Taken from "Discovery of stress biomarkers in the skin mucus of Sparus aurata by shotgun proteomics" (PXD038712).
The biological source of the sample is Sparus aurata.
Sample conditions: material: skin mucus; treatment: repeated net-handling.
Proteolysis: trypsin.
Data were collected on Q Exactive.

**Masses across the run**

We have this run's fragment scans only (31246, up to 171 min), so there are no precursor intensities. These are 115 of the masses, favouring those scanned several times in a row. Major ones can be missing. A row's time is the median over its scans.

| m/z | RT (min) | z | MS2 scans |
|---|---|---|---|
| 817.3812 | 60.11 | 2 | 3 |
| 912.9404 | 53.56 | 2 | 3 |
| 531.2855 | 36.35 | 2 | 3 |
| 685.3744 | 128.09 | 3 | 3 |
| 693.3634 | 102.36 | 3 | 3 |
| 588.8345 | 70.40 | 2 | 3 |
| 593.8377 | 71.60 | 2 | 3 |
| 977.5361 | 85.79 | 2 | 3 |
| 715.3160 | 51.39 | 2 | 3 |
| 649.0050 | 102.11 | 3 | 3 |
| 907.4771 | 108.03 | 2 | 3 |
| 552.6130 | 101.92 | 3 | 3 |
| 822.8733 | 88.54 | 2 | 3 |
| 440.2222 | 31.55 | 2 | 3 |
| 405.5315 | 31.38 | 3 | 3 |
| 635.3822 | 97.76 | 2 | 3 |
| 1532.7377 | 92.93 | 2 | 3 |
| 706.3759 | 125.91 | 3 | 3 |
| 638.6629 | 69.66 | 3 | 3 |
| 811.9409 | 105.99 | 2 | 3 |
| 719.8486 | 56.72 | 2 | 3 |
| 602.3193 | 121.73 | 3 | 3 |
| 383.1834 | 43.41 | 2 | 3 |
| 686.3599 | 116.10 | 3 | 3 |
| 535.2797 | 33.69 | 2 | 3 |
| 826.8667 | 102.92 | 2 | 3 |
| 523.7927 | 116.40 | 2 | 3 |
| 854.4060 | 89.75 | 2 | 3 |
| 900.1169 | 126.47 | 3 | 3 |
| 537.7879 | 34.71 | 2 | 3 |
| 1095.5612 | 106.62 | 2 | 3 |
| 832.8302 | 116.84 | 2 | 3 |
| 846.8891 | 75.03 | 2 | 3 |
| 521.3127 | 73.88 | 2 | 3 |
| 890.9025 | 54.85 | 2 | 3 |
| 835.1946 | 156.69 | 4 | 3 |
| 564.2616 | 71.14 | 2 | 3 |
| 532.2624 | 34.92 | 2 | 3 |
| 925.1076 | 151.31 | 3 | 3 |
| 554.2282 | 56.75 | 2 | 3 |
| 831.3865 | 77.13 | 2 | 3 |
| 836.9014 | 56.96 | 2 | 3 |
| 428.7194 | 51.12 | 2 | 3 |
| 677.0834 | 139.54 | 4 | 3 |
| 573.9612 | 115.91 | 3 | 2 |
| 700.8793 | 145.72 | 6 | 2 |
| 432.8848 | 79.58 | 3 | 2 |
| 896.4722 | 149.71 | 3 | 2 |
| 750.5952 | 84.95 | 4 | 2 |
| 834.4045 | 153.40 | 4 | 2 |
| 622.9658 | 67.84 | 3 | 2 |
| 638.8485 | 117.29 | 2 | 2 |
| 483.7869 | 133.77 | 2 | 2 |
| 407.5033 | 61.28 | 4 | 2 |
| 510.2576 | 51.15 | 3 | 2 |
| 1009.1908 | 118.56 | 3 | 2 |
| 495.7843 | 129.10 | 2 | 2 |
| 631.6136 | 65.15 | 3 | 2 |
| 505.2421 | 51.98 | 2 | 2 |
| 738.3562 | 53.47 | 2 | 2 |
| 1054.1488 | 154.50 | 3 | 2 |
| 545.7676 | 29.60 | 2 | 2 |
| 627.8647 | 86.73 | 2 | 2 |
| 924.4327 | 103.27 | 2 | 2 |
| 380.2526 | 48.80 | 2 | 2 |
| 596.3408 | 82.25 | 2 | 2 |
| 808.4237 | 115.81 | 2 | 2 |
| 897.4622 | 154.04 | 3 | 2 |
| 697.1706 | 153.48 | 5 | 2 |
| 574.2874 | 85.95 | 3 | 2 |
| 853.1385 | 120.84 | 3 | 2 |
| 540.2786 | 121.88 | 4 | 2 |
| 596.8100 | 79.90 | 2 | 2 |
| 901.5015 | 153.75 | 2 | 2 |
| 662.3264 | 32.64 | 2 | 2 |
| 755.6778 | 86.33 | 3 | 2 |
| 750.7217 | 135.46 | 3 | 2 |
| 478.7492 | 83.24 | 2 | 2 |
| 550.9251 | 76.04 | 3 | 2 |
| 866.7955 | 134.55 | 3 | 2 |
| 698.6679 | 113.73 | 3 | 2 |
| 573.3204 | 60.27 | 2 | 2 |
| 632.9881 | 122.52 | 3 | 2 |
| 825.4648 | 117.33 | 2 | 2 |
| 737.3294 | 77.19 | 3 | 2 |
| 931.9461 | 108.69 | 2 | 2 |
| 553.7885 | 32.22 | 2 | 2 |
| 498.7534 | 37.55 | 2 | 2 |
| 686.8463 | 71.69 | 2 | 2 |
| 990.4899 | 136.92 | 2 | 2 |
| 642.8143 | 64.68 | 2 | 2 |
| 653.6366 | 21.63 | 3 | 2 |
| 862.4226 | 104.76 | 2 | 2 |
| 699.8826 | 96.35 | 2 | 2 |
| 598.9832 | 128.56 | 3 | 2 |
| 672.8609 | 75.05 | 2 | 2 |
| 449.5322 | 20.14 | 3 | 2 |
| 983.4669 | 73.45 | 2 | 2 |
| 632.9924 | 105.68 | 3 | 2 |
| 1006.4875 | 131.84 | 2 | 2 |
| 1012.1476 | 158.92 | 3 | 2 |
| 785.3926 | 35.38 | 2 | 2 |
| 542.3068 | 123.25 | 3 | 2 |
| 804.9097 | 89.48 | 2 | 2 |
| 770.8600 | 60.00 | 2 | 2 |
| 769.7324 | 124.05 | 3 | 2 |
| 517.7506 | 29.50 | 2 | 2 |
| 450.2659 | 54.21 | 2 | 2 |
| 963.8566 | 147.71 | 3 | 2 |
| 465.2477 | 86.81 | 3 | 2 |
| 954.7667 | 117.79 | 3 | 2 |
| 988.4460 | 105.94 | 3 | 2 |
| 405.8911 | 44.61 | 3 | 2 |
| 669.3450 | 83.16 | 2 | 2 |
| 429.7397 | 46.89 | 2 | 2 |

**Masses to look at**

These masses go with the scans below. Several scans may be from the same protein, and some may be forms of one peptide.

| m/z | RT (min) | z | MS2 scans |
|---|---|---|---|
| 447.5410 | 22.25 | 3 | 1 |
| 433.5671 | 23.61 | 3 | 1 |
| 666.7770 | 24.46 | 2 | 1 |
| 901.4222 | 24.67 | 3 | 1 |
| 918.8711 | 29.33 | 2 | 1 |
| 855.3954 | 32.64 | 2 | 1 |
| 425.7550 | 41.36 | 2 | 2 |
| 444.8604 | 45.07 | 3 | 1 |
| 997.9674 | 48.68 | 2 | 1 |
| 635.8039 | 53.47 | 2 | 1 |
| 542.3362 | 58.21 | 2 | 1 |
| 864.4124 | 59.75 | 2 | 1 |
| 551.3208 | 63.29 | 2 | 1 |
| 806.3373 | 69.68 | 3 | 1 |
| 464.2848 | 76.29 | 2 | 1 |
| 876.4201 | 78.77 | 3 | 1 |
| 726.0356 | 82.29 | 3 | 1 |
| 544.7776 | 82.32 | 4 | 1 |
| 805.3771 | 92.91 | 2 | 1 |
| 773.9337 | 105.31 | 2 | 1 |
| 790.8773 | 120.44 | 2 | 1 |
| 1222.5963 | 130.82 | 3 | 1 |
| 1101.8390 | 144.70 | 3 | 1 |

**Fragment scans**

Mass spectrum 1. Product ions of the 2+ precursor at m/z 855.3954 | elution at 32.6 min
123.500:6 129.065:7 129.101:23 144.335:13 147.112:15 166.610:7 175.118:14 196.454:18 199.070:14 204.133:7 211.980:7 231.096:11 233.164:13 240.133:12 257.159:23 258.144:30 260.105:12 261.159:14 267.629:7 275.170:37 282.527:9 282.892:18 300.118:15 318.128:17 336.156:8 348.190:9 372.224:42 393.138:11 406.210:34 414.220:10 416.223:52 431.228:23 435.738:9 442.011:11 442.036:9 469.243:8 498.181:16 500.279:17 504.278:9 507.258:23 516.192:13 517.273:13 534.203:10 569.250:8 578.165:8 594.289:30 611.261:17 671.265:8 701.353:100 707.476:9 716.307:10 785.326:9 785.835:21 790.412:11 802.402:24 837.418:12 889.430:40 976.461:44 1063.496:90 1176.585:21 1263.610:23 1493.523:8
Top candidate: ESTESLSSSTPSTPGSR
ID confidence: 0.99
Marked peaks: y1 (175.118); b2-H2O (199.070); internal TE (231.096); b3-H2O (300.118); b3 (318.128); y4 (416.223); b5-H2O (516.192); y5 (517.273); b5 (534.203); y7 (701.353); b7-H2O (716.307); y8 (802.402); y9 (889.430); y10 (976.461); y11 (1063.496); y12 (1176.585); y13 (1263.610)

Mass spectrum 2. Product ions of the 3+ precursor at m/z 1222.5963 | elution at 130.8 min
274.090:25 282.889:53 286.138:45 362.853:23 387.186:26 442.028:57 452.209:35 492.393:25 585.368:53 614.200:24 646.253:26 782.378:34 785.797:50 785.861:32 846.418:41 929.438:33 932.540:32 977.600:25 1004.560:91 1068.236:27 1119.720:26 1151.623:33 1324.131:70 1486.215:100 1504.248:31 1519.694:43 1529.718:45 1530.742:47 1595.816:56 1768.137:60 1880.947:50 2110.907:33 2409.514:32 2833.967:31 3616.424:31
Top candidate: TTTTTTSPNLPMSSYSNPTSPEFAFPNHAPSLIR via the M+1 peak
ID confidence: 0.60
Marked peaks: b3-H2O (286.138); b4-H2O (387.186); y5 (585.368); y9 (1004.560); y10 (1151.623); y24 2+ (1324.131); y27 2+ (1486.215); y28 2+ (1529.718); y14 (1595.816); y17 (1880.947)

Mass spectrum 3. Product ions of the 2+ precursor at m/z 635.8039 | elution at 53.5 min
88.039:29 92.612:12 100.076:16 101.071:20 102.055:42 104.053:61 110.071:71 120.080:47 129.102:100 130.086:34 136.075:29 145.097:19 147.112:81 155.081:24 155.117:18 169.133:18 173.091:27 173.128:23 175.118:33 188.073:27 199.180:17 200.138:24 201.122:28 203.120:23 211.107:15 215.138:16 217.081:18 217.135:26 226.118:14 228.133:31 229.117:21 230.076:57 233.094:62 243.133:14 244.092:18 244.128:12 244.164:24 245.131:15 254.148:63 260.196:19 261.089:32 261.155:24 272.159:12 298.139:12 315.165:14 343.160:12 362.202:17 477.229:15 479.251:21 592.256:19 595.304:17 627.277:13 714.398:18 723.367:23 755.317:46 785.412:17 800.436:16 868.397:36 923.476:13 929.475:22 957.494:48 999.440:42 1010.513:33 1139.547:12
Top candidate: ATVMLYDDTNK
ID confidence: 0.99
Marked peaks: immonium D (88.039); immonium M (104.053); y1-H2O (129.102); y1-NH3 (130.086); immonium Y (136.075); a2 (145.097); y1 (147.112); b2-H2O (155.081); b2 (173.091); y2-NH3 (244.128); a3 (244.164); b3-H2O (254.148); y2 (261.155); b3 (272.159); y3 (362.202); y4 (477.229); y5 (592.256); y6 (755.317); y7 (868.397); y8 (999.440)

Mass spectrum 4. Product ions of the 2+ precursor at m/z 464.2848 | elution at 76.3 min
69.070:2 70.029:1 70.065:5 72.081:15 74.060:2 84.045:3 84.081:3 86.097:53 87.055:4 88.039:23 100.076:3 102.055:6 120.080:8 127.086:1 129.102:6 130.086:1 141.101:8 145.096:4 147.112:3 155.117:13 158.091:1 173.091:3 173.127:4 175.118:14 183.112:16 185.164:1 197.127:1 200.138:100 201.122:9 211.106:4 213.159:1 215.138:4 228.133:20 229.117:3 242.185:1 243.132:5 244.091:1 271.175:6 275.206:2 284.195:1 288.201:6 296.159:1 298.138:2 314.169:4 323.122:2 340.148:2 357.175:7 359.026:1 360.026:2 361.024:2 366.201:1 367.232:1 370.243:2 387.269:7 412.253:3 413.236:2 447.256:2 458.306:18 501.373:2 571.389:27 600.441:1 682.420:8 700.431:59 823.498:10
Top candidate: NIELAVIR
ID confidence: 0.99
Marked peaks: immonium V (72.081); immonium E-H2O (84.045); immonium L/I (86.097); a1 (87.055); immonium E (102.055); y1-NH3 (158.091); y1 (175.118); internal VI-CO (185.164); a2 (200.138); b2-NH3 (211.106); internal VI (213.159); internal IE-CO (215.138); b2 (228.133); internal IE (243.132); y2-NH3 (271.175); internal LAV (284.195); y2 (288.201); internal ELA-H2O (296.159); internal ELA (314.169); b3-NH3 (340.148); b3 (357.175); y3-NH3 (370.243); y3 (387.269); internal ELAV (413.236); y4 (458.306); y5 (571.389); y6-H2O (682.420); y6 (700.431)

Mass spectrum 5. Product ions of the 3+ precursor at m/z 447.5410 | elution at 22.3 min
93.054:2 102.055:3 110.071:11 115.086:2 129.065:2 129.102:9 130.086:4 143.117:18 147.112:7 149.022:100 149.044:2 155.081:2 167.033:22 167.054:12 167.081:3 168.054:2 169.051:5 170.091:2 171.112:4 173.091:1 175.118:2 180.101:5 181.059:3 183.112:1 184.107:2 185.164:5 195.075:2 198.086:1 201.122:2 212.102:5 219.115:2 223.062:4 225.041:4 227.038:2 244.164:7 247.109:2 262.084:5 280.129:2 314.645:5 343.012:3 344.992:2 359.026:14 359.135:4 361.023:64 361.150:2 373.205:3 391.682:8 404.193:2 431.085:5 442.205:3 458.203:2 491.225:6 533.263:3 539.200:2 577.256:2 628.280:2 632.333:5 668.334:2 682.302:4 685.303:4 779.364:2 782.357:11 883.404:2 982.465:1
Top candidate: not identified

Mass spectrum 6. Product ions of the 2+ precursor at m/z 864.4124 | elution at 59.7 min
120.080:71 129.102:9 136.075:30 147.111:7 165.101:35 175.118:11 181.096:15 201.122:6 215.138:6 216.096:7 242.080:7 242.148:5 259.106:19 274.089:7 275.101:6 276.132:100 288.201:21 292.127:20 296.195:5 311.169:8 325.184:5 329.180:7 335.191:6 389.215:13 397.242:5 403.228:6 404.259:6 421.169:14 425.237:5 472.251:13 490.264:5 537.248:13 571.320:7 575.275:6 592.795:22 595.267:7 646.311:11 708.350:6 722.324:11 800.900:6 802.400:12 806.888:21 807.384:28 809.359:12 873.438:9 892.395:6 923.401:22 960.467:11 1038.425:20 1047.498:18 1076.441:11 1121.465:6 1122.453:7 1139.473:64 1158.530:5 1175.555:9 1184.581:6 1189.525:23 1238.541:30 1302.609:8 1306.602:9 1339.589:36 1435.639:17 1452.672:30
Top candidate: FQLTVTDNSGQSDSTK
ID confidence: 0.90
Marked peaks: immonium F (120.080); y1-H2O (129.102); y1 (147.111); internal TV (201.122); internal LT (215.138); internal QS (216.096); internal QL (242.148); b2-NH3 (259.106); b2 (276.132); y3 (335.191); b3 (389.215); b4-H2O (472.251); b4 (490.264); y5 (537.248); b5-H2O (571.320); y7 (722.324); y8 (809.359); y9 (923.401); y10 (1038.425); y11-H2O (1121.465); y11-NH3 (1122.453); y11 (1139.473); y12 (1238.541); y13 (1339.589); y14-NH3 (1435.639); y14 (1452.672)
Another precursor seems to contribute: YQEMQSSAGVAGDDLR (2+, m/z 863.89): y1 (175.118); y2 (288.201); b2 (292.127); y3 (403.228); b3 (421.169); y5 (575.275); y6 (646.311); y8 (802.400); y9 (873.438); y10 (960.467); y11 (1047.498); y12 (1175.555); y13 (1306.602)

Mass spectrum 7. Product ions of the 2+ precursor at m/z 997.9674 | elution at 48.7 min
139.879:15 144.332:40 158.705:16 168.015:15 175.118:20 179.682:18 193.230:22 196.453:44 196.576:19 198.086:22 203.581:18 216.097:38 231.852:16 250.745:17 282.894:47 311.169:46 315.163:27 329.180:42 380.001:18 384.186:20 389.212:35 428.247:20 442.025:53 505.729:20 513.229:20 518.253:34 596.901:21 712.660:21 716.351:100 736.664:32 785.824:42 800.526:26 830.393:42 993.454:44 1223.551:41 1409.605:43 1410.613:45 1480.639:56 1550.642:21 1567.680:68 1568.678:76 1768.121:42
Top candidate: ISQVSAGETEYNPTENAGK
ID confidence: 0.99
Marked peaks: internal SQ-H2O (198.086); internal SQ (216.097); b3-H2O (311.169); internal SQV (315.163); b3 (329.180); y4 (389.212); b4 (428.247); internal PTENA (513.229); y5 (518.253); y7 (716.351); y8 (830.393); y9 (993.454); y11 (1223.551); y13 (1409.605); y13 13C (1410.613); y14 (1480.639); y15-NH3 (1550.642); y15 (1567.680); y15 13C (1568.678)

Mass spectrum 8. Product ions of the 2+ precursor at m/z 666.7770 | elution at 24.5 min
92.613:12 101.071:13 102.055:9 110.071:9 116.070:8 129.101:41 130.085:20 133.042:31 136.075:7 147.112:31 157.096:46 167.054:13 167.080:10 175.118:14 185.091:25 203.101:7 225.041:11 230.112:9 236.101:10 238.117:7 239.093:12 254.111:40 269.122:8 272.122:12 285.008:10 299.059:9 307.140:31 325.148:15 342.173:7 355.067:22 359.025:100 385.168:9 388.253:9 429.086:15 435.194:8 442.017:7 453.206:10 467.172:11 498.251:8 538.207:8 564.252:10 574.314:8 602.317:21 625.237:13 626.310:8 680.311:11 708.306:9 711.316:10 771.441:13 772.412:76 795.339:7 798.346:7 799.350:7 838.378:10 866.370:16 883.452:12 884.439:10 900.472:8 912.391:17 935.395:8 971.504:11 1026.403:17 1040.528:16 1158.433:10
Top candidate: YRDC[Carbamidomethyl]ISAC[Carbamidomethyl]C[Carbamidomethyl]K
ID confidence: 0.99
Marked peaks: y1-H2O (129.101); y1-NH3 (130.085); immonium C(cam) (133.042); immonium Y (136.075); y1 (147.112); y2 (307.140); b3 (435.194); y3 (467.172); y4 (538.207); y5 (625.237); a5 (680.311); b5 (708.306); b6 (795.339); a7 (838.378); b7 (866.370); b8 (1026.403)

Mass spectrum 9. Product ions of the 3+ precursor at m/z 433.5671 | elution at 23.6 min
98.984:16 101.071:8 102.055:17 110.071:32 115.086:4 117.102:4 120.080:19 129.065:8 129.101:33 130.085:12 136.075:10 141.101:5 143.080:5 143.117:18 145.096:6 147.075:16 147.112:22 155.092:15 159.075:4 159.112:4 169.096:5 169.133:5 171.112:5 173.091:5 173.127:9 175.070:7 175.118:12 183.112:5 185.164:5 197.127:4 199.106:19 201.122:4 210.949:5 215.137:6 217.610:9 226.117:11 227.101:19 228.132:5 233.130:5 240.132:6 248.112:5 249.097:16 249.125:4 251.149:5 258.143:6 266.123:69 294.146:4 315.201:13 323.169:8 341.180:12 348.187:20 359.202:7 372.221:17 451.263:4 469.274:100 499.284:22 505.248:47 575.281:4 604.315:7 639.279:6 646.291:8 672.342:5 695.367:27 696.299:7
Top candidate: HQPAAVPEPPQK
ID confidence: 0.99
Marked peaks: immonium Q (101.071); immonium E (102.055); immonium H (110.071); internal AA-CO (115.086); y1-H2O (129.101); y1-NH3 (130.085); internal PA-CO (141.101); internal AA (143.080); internal AV-CO (143.117); y1 (147.112); internal PA (169.096); internal VP-CO (169.133); internal AV (171.112); internal VP (197.127); internal PE-CO (199.106); b4 2+ (217.610); internal QP (226.117); internal PE (227.101); internal PAA (240.132); b2-H2O (248.112); b2-NH3 (249.097); y2-NH3 (258.143); b2 (266.123); b6-NH3 2+ (294.146); internal PPQ (323.169); y6 2+ (348.187); y3 (372.221); y4-H2O (451.263); y4 (469.274); b5 (505.248); b6 (604.315); y6 (695.367)

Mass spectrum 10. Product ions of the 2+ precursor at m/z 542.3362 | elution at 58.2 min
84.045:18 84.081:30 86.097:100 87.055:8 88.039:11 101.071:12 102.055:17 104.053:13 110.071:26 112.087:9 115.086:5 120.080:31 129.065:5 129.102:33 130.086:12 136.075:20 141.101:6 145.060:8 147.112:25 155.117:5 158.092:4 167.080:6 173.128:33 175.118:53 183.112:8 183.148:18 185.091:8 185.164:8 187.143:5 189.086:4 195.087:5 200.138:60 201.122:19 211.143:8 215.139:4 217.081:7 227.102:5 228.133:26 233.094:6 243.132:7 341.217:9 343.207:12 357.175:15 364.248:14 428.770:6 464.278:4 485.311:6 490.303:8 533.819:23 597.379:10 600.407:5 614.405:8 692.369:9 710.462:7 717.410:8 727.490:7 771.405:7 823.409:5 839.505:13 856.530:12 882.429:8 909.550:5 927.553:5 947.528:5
Relative to scan 4, the neutral mass is about 156.10 Da heavier. Recurring here: scan 4's b2, b3 and y1. Moved by the same mass: that scan's y4 to 614.405 (y5 here), y5 to 727.490 (y6 here), y6 to 856.530 (y7 here).
Top candidate: NIELAVIRR
ID confidence: 0.99
Marked peaks: immonium E-H2O (84.045); immonium L/I (86.097); a1 (87.055); immonium E (102.055); immonium R-NH3 (112.087); y1-NH3 (158.092); y1 (175.118); a2 (200.138); internal IE-CO (215.139); b2 (228.133); internal IE (243.132); b3 (357.175); y6 2+ (364.248); y7 2+ (428.770); y8 2+ (485.311); parent-NH3 2+ (533.819); y5-NH3 (597.379); y5 (614.405); y6-NH3 (710.462); y6 (727.490); y7-NH3 (839.505); y7 (856.530); b8 (909.550)

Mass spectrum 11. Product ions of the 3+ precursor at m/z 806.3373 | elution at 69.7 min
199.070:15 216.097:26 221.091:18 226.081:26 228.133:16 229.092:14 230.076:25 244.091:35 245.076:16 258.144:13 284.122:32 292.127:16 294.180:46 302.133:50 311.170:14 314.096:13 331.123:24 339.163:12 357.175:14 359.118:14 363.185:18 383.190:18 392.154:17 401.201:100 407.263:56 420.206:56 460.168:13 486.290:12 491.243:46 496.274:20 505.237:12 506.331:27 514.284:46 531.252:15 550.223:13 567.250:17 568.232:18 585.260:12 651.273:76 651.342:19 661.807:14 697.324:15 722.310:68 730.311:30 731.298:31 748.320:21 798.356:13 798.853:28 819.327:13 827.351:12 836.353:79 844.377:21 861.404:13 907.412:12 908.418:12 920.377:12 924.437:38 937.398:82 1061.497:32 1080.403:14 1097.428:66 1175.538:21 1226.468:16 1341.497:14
Top candidate: ENLNNYLTNDEC[Carbamidomethyl]TNAC[Carbamidomethyl]AGSEK
ID confidence: 0.99
Marked peaks: a2 (216.097); b2-H2O (226.081); internal NL (228.133); internal NN (229.092); internal ND (230.076); b2 (244.091); internal DE (245.076); y2-H2O (258.144); internal TND (331.123); b3-H2O (339.163); b3 (357.175); internal NDE (359.118); y3 (363.185); internal NNY (392.154); y4 (420.206); internal TNDE (460.168); y5 (491.243); internal LNNY (505.237); b5-H2O (567.250); b5-NH3 (568.232); b5 (585.260); y6 (651.273); y7 (722.310); b6-H2O (730.311); b6-NH3 (731.298); b6 (748.320); y8-NH3 (819.327); y8 (836.353); b7-NH3 (844.377); b7 (861.404); y9-NH3 (920.377); y9 (937.398); y10-NH3 (1080.403); y10 (1097.428); y11 (1226.468); y12 (1341.497)

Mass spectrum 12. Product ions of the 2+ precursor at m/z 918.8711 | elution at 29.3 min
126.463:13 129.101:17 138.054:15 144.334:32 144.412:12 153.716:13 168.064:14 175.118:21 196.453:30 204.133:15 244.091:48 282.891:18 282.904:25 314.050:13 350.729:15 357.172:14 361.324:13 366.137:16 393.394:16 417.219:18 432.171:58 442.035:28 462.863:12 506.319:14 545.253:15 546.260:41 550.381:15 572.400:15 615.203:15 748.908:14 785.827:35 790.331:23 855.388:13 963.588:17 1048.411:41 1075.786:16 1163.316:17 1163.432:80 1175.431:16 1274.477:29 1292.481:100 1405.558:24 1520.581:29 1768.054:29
Top candidate: TSQDIEDEEEDEGGQR
ID confidence: 0.99
Marked peaks: y1 (175.118); internal QD (244.091); internal QDI (357.172); y4 (417.219); b4 (432.171); b5 (545.253); y5 (546.260); y7 (790.331); y9 (1048.411); y10 (1163.432); y11-H2O (1274.477); y11 (1292.481); y12 (1405.558); y13 (1520.581)

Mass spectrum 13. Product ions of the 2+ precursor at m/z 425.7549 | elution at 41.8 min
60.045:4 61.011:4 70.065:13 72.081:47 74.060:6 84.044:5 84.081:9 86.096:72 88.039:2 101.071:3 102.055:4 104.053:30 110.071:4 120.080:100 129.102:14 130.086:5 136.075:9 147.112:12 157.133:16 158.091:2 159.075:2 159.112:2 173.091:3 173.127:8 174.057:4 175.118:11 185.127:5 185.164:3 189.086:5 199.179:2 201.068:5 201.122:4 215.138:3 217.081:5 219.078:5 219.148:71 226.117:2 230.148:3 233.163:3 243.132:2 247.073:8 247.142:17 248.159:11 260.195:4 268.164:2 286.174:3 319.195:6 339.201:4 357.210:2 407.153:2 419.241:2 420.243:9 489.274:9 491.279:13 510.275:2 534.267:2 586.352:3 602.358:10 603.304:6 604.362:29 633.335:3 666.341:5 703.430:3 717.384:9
Top candidate: FVIATATK
ID confidence: 0.99
Marked peaks: immonium V (72.081); immonium T (74.060); immonium K-NH3 (84.081); immonium L/I (86.096); immonium F (120.080); y1-H2O (129.102); y1-NH3 (130.086); y1 (147.112); internal IA-CO (157.133); internal AT (173.091); internal IA (185.127); a2 (219.148); y2-H2O (230.148); b2 (247.142); y2 (248.159); internal IAT-H2O (268.164); internal IAT (286.174); y3 (319.195); internal IATA (357.210); y4 (420.243); y5 (491.279); y6-H2O (586.352); y6 (604.362); y7 (703.430)

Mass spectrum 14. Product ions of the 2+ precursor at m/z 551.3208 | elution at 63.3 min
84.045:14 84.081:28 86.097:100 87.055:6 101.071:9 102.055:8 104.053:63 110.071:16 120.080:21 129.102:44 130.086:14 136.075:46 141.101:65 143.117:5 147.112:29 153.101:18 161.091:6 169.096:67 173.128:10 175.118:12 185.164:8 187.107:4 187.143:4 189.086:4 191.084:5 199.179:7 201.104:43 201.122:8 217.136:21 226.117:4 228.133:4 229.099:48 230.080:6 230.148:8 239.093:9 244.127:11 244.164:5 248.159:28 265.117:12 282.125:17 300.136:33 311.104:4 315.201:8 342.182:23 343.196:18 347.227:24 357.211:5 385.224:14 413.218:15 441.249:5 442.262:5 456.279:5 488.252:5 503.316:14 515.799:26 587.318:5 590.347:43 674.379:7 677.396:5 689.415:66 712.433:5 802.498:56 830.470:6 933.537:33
Top candidate: APMIVSGVVTK
ID confidence: 0.99
Marked peaks: immonium K-NH3 (84.081); immonium L/I (86.097); immonium M (104.053); y1-H2O (129.102); y1-NH3 (130.086); a2 (141.101); y1 (147.112); b2 (169.096); internal VT-CO (173.128); internal VS (187.107); internal PM-CO (201.104); internal VT (201.122); internal VSG-H2O (226.117); internal PM (229.099); y2-H2O (230.148); internal VSG (244.127); y2 (248.159); b3-H2O (282.125); b3 (300.136); internal PMI (342.182); internal VSGV (343.196); y3 (347.227); internal IVSG (357.211); a4 (385.224); b4 (413.218); internal PMIV (441.249); y5 (503.316); y10 2+ (515.799); y6 (590.347); y7 (689.415); y8 (802.498); y9 (933.537)

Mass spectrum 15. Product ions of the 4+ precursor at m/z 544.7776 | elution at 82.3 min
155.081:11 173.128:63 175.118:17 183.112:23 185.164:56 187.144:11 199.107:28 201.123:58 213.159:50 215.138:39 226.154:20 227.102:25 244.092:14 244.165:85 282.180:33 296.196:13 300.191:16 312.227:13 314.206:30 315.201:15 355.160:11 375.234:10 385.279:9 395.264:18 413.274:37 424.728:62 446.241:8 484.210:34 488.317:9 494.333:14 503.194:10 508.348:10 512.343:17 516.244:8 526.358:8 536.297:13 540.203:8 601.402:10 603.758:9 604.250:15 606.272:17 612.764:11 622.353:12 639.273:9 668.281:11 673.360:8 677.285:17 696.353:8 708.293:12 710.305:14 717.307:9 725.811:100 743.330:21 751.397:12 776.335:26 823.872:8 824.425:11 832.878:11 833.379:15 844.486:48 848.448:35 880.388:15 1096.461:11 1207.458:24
Top candidate: VTVLVLTPEQSEHHC[Carbamidomethyl]MAPK
ID confidence: 0.99
Marked peaks: a2 (173.128); b2-H2O (183.112); internal VL-CO (185.164); internal LT-CO (187.144); internal TP (199.107); b2 (201.123); internal VL (213.159); internal LT (215.138); y2-H2O (226.154); internal PE (227.102); y2 (244.165); b3-H2O (282.180); internal TVL-H2O (296.196); b3 (300.191); internal VLV (312.227); internal TVL (314.206); y3 (315.201); internal PEQ (355.160); a4 (385.279); b4-H2O (395.264); b4 (413.274); y4 (446.241); y12 3+ (484.210); b5-H2O (494.333); b5 (512.343); y10-H2O 2+ (603.758); y10-NH3 2+ (604.250); y5 (606.272); y10 2+ (612.764); y11-H2O 2+ (668.281); y11 2+ (677.285); internal PEQSEH (708.293); y12 2+ (725.811); y6 (743.330); y13 2+ (776.335); y14-H2O 2+ (823.872); y14 2+ (832.878); y14 2+ 13C (833.379); y7 (880.388); y9 (1096.461)
Another precursor seems to contribute: DQGGELLSLR (2+, m/z 544.29): y1 (175.118); b2 (244.092); y3 (375.234); y4 (488.317); y5 (601.402); y8 (844.486)

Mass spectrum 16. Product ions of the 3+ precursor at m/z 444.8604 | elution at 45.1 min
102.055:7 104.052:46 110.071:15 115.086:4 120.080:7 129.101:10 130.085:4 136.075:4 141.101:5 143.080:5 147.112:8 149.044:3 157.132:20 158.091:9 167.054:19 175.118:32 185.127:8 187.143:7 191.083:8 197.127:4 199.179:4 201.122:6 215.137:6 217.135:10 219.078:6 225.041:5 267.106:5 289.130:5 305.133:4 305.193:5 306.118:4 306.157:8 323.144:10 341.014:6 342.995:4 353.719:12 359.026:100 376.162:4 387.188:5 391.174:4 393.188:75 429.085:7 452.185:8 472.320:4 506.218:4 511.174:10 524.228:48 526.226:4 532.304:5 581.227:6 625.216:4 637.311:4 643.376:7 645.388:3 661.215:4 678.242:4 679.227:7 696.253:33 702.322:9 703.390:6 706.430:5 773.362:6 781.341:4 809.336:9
Top candidate: ANHEEDLMSMR
ID confidence: 0.99
Marked peaks: immonium E (102.055); immonium M (104.052); immonium H (110.071); a2 (158.091); y1 (175.118); internal MS-CO (191.083); internal MS (219.078); internal HE (267.106); y2-NH3 (289.130); b3-H2O (305.133); b3-NH3 (306.118); y2 (306.157); b3 (323.144); y3-NH3 (376.162); y3 (393.188); b4 (452.185); y4-H2O (506.218); internal HEED (511.174); y4 (524.228); b5 (581.227); y5 (637.311); b6-H2O (678.242); b6-NH3 (679.227); b6 (696.253); a7 (781.341); b7 (809.336)

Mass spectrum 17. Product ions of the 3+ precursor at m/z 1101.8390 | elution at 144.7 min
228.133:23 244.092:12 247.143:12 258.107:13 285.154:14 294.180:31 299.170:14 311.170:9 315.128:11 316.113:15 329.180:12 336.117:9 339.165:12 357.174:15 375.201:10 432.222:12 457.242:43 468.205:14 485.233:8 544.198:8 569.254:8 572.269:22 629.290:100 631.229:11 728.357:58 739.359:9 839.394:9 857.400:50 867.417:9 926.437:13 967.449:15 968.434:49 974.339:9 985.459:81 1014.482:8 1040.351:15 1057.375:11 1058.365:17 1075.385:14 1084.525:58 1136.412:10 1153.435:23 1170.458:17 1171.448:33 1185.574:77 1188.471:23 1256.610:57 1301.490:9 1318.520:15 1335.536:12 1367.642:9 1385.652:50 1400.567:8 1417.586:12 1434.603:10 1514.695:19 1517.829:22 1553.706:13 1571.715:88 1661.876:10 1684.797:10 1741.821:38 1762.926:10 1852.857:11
Top candidate: GEQDNSDNNTIFVQGLGEEATVQEVGDYFK
ID confidence: 0.99
Marked peaks: internal VQ (228.133); internal QD (244.092); internal FV (247.143); internal EQ (258.107); internal VQG (285.154); y2 (294.180); internal QGL (299.170); internal NTI-H2O (311.170); b3 (315.128); internal GEE (316.113); internal NTI (329.180); internal GDY (336.117); internal VQE-H2O (339.165); internal VQE (357.174); internal FVQ (375.201); internal FVQG (432.222); y3 (457.242); b5 (544.198); y4 (572.269); y5 (629.290); b6 (631.229); y6 (728.357); y7-H2O (839.394); y7 (857.400); y17-H2O 2+ (926.437); y8-H2O (967.449); y8-NH3 (968.434); b9 (974.339); y8 (985.459); b10-H2O (1057.375); b10-NH3 (1058.365); b10 (1075.385); y9 (1084.525); b11-H2O (1170.458); b11-NH3 (1171.448); y10 (1185.574); b11 (1188.471); y11 (1256.610); b12-NH3 (1318.520); b12 (1335.536); y12-H2O (1367.642); y12 (1385.652); b13-NH3 (1417.586); b13 (1434.603); y13 (1514.695); y14-H2O (1553.706); y14 (1571.715); y15 (1684.797); y16 (1741.821); y17-NH3 (1852.857)

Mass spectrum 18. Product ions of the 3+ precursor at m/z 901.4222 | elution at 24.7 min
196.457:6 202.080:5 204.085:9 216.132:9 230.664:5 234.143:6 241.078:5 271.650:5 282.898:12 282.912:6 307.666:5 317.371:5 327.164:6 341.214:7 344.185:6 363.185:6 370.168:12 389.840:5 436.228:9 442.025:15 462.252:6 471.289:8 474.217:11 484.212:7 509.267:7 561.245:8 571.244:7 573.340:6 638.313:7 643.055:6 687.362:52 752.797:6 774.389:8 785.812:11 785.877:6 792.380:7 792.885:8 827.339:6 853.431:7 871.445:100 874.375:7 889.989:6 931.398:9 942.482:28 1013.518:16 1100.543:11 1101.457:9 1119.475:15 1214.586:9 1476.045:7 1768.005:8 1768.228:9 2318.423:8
Top candidate: SKEESPSEGSTPSGQNSAAPSPQVESK
ID confidence: 0.99
Marked peaks: internal NS (202.080); b2 (216.132); y2 (234.143); b3-H2O (327.164); y6 2+ (344.185); y3 (363.185); internal PSGQ (370.168); y8 2+ (436.228); y4 (462.252); b4 (474.217); internal PSGQN (484.212); internal PSPQV (509.267); b5 (561.245); internal PSGQNS (571.244); internal PSPQVE (638.313); y6 (687.362); y7 (774.389); y16 2+ (792.380); y16 2+ 13C (792.885); y8-H2O (853.431); y8 (871.445); b8 (874.375); b9 (931.398); y9 (942.482); y10 (1013.518); y11 (1100.543); b11-H2O (1101.457); b11 (1119.475); y12 (1214.586)

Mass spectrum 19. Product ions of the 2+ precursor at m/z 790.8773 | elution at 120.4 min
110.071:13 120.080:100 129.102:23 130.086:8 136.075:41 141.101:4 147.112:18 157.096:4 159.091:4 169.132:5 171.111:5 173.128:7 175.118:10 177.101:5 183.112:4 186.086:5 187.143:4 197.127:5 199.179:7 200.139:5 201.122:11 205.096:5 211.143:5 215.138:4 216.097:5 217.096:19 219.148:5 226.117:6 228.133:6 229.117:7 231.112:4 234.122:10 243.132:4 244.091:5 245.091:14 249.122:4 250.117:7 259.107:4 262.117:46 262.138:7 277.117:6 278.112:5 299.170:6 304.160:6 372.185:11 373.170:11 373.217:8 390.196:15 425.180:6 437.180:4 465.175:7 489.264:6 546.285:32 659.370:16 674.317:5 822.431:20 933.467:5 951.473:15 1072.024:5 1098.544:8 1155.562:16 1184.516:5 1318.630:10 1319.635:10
Top candidate: FNYGFEYLGVQDK via the M+1 peak
ID confidence: 0.90
Marked peaks: immonium F (120.080); y1-H2O (129.102); y1-NH3 (130.086); immonium Y (136.075); y1 (147.112); internal GV (157.096); internal LG (171.111); internal GF-CO (177.101); internal VQ-CO (200.139); internal GF (205.096); internal QD-CO (216.097); internal VQ (228.133); a2 (234.122); internal QD (244.091); b2-NH3 (245.091); internal FE-CO (249.122); internal NY-CO (250.117); internal FE-H2O (259.107); b2 (262.117); y2 (262.138); internal FE (277.117); internal NY (278.112); y3-H2O (372.185); y3-NH3 (373.170); y3 (390.196); b3 (425.180); b4-NH3 (465.175); y4 (489.264); y5 (546.285); y6 (659.370); y7 (822.431); y8-H2O (933.467); y8 (951.473); y9 (1098.544); y10 (1155.562)

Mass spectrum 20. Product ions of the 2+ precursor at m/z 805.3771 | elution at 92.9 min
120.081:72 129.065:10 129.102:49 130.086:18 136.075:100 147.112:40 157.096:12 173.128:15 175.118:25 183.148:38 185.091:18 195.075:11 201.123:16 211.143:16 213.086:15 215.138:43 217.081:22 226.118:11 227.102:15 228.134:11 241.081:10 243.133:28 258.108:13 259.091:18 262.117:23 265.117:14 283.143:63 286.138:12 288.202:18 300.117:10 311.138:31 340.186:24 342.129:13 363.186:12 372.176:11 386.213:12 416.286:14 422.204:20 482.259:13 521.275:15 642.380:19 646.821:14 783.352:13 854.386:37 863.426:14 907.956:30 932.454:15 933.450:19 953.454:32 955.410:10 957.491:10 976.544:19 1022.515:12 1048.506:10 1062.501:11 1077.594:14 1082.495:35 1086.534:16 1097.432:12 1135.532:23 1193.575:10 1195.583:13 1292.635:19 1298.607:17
Top candidate: ETSPIEVAEQYSEK
ID confidence: 0.90
Marked peaks: y1-H2O (129.102); y1-NH3 (130.086); immonium Y (136.075); y1 (147.112); b2-H2O (213.086); internal TSP (286.138); b3-H2O (300.117); internal PIE (340.186); y3 (363.186); y11 2+ (646.821); y6 (783.352); y7 (854.386); y8 (953.454); y9 (1082.495); y10 (1195.583); y11 (1292.635)

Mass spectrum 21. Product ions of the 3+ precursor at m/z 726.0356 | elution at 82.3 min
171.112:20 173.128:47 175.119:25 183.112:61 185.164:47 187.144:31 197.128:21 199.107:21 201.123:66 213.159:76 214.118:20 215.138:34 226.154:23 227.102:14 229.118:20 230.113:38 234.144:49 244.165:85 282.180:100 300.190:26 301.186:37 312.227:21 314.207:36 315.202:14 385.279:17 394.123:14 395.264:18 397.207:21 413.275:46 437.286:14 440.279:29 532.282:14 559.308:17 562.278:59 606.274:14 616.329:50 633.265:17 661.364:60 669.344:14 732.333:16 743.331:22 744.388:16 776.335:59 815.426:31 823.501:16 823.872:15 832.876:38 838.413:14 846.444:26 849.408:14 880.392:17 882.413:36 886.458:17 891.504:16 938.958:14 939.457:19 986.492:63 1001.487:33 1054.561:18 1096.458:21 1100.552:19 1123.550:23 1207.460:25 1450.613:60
Same neutral mass as scan 15, in a different charge state and at about the same time. Shared peaks include scan 15's y2, y3, y5, y6, y7, y9, y13 2+ and y14 2+.
Top candidate: VTVLVLTPEQSEHHC[Carbamidomethyl]MAPK
ID confidence: 0.99
Marked peaks: a2 (173.128); b2-H2O (183.112); b2 (201.123); y2-H2O (226.154); y2 (244.165); b3-H2O (282.180); b3 (300.190); internal VLV (312.227); internal TVL (314.207); y3 (315.202); a4 (385.279); b4-H2O (395.264); b4 (413.275); y5 (606.274); y6 (743.331); y13 2+ (776.335); y14-H2O 2+ (823.872); y14 2+ (832.876); y7 (880.392); y15 2+ (882.413); y16 2+ (938.958); y16 2+ 13C (939.457); y9 (1096.458); y12 (1450.613)

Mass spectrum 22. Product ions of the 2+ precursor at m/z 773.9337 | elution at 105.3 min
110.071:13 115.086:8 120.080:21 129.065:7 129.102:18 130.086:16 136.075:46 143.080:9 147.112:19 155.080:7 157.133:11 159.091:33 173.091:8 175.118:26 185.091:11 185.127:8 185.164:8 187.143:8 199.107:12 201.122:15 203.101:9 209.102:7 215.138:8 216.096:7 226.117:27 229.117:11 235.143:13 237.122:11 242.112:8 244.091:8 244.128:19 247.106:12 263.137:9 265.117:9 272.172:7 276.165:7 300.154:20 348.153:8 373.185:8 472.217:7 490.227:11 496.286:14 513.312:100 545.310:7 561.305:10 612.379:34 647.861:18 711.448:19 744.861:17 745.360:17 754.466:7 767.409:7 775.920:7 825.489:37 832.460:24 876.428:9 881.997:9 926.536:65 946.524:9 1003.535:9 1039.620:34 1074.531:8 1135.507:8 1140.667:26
Top candidate: AATYTLTNVVPQIR
ID confidence: 0.99
Marked peaks: a2 (115.086); immonium Y (136.075); b2 (143.080); internal AT-H2O (155.080); internal AT (173.091); y1 (175.118); internal TL-CO (187.143); internal TL (215.138); internal TN (216.096); b3-H2O (226.117); internal TY-CO (237.122); b3 (244.128); internal TY-H2O (247.106); internal TY (265.117); b5-H2O (490.227); y4-NH3 (496.286); y4 (513.312); y5 (612.379); y6 (711.448); y7 (825.489); y8 (926.536); y9 (1039.620); y10 (1140.667)

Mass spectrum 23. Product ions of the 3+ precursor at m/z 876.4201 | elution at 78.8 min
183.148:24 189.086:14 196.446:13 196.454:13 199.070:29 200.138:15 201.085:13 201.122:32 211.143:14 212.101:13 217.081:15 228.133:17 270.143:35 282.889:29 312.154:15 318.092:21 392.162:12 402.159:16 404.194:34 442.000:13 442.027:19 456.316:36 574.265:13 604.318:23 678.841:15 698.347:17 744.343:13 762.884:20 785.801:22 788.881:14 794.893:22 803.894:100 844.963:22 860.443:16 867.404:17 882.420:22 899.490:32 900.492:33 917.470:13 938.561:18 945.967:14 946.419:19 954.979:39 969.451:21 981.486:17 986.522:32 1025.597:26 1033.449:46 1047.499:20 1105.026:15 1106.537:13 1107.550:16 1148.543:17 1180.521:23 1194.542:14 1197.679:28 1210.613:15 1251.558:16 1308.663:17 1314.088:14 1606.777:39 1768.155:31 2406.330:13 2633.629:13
Top candidate: ESISDDASTLPNGQSHSPELNGLTR via the M+2 peak
ID confidence: 0.90
Marked peaks: a2 (189.086); b2-H2O (199.070); b2 (217.081); b3-H2O (312.154); internal SDD (318.092); y13 2+ (698.347); y15-H2O 2+ (794.893); y15 2+ (803.894); y16 2+ (860.443); y8 (899.490); y8 13C (900.492); y18-NH3 2+ (945.967); y19-NH3 2+ (981.486); y9 (986.522); b20 2+ (1033.449); y20 2+ (1047.499); y21 2+ (1105.026); y10-NH3 (1106.537); y10-NH3 13C (1107.550); y22 2+ (1148.543); y11 (1210.613); y15 (1606.777)

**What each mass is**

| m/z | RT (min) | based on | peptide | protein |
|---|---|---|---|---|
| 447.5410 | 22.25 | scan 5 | unknown | - |
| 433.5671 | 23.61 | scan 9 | HQPAAVPEPPQK | DAP |
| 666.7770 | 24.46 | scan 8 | YRDC[Carbamidomethyl]ISAC[Carbamidomethyl]C[Carbamidomethyl]K | spint1a |
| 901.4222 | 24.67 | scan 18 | SKEESPSEGSTPSGQNSAAPSPQVESK | MYO18A |
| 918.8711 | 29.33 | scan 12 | TSQDIEDEEEDEGGQR | NBEAL2 |
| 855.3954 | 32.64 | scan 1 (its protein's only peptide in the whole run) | ESTESLSSSTPSTPGSR | rinl (rests on one peptide) |
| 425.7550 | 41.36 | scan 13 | FVIATATK | RPL6 |
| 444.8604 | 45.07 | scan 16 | ANHEEDLMSMR | Keratin, type I cytoskeletal 13-like (A0A671WE89) (or a close relative) |
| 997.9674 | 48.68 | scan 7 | ISQVSAGETEYNPTENAGK | NBEAL2 |
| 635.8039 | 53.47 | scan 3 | ATVMLYDDTNK | VASP |
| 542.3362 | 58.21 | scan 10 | NIELAVIRR | PSMA8 |
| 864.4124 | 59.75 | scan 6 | FQLTVTDNSGQSDSTK | spint1a |
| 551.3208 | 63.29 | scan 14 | APMIVSGVVTK | DAP |
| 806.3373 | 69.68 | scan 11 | ENLNNYLTNDEC[Carbamidomethyl]TNAC[Carbamidomethyl]AGSEK | spint1a |
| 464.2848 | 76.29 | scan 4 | NIELAVIR | PSMA8 |
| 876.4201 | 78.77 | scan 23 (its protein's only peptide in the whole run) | ESISDDASTLPNGQSHSPELNGLTR via the M+2 peak | TXLNA (rests on one peptide) |
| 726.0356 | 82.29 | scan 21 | VTVLVLTPEQSEHHC[Carbamidomethyl]MAPK | spint1a |
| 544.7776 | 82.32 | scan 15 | VTVLVLTPEQSEHHC[Carbamidomethyl]MAPK | spint1a |
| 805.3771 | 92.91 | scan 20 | ETSPIEVAEQYSEK | OGT |
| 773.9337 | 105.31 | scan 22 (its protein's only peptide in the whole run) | AATYTLTNVVPQIR | Endonuclease domain-containing 1 protein-like (A0A671TVR6) (rests on one peptide) |
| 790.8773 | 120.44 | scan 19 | FNYGFEYLGVQDK via the M+1 peak | DYNC1H1 |
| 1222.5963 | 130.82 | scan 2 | TTTTTTSPNLPMSSYSNPTSPEFAFPNHAPSLIR via the M+1 peak (uncertain) | NBEAL2, if the peptide is right |
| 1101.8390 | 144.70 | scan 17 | GEQDNSDNNTIFVQGLGEEATVQEVGDYFK | taf15 |

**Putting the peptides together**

- Scans 4 and 10: 2 peptides of Proteasome subunit alpha type (PSMA8, A0A671YLA8). These scans cover residues 207-215 of its 251 residues.
- Scans 6, 8, 11, 15 and 21: 4 peptides of Serine peptidase inhibitor, Kunitz type 1 a (spint1a, A0A671XD07). These scans cover residues 67-76, 210-244 and 275-295 of its 509 residues.
- Scans 7 and 12: 2 peptides of Neurobeachin-like protein 2 (NBEAL2, A0A671WLL9). These scans cover residues 1365-1380 and 2780-2798 of its 2798 residues. Scan 2 may belong here too.
- Scans 9 and 14: 2 peptides of Death-associated protein (DAP, A0A671VVP4). These scans cover residues 30-41 and 56-66 of its 105 residues.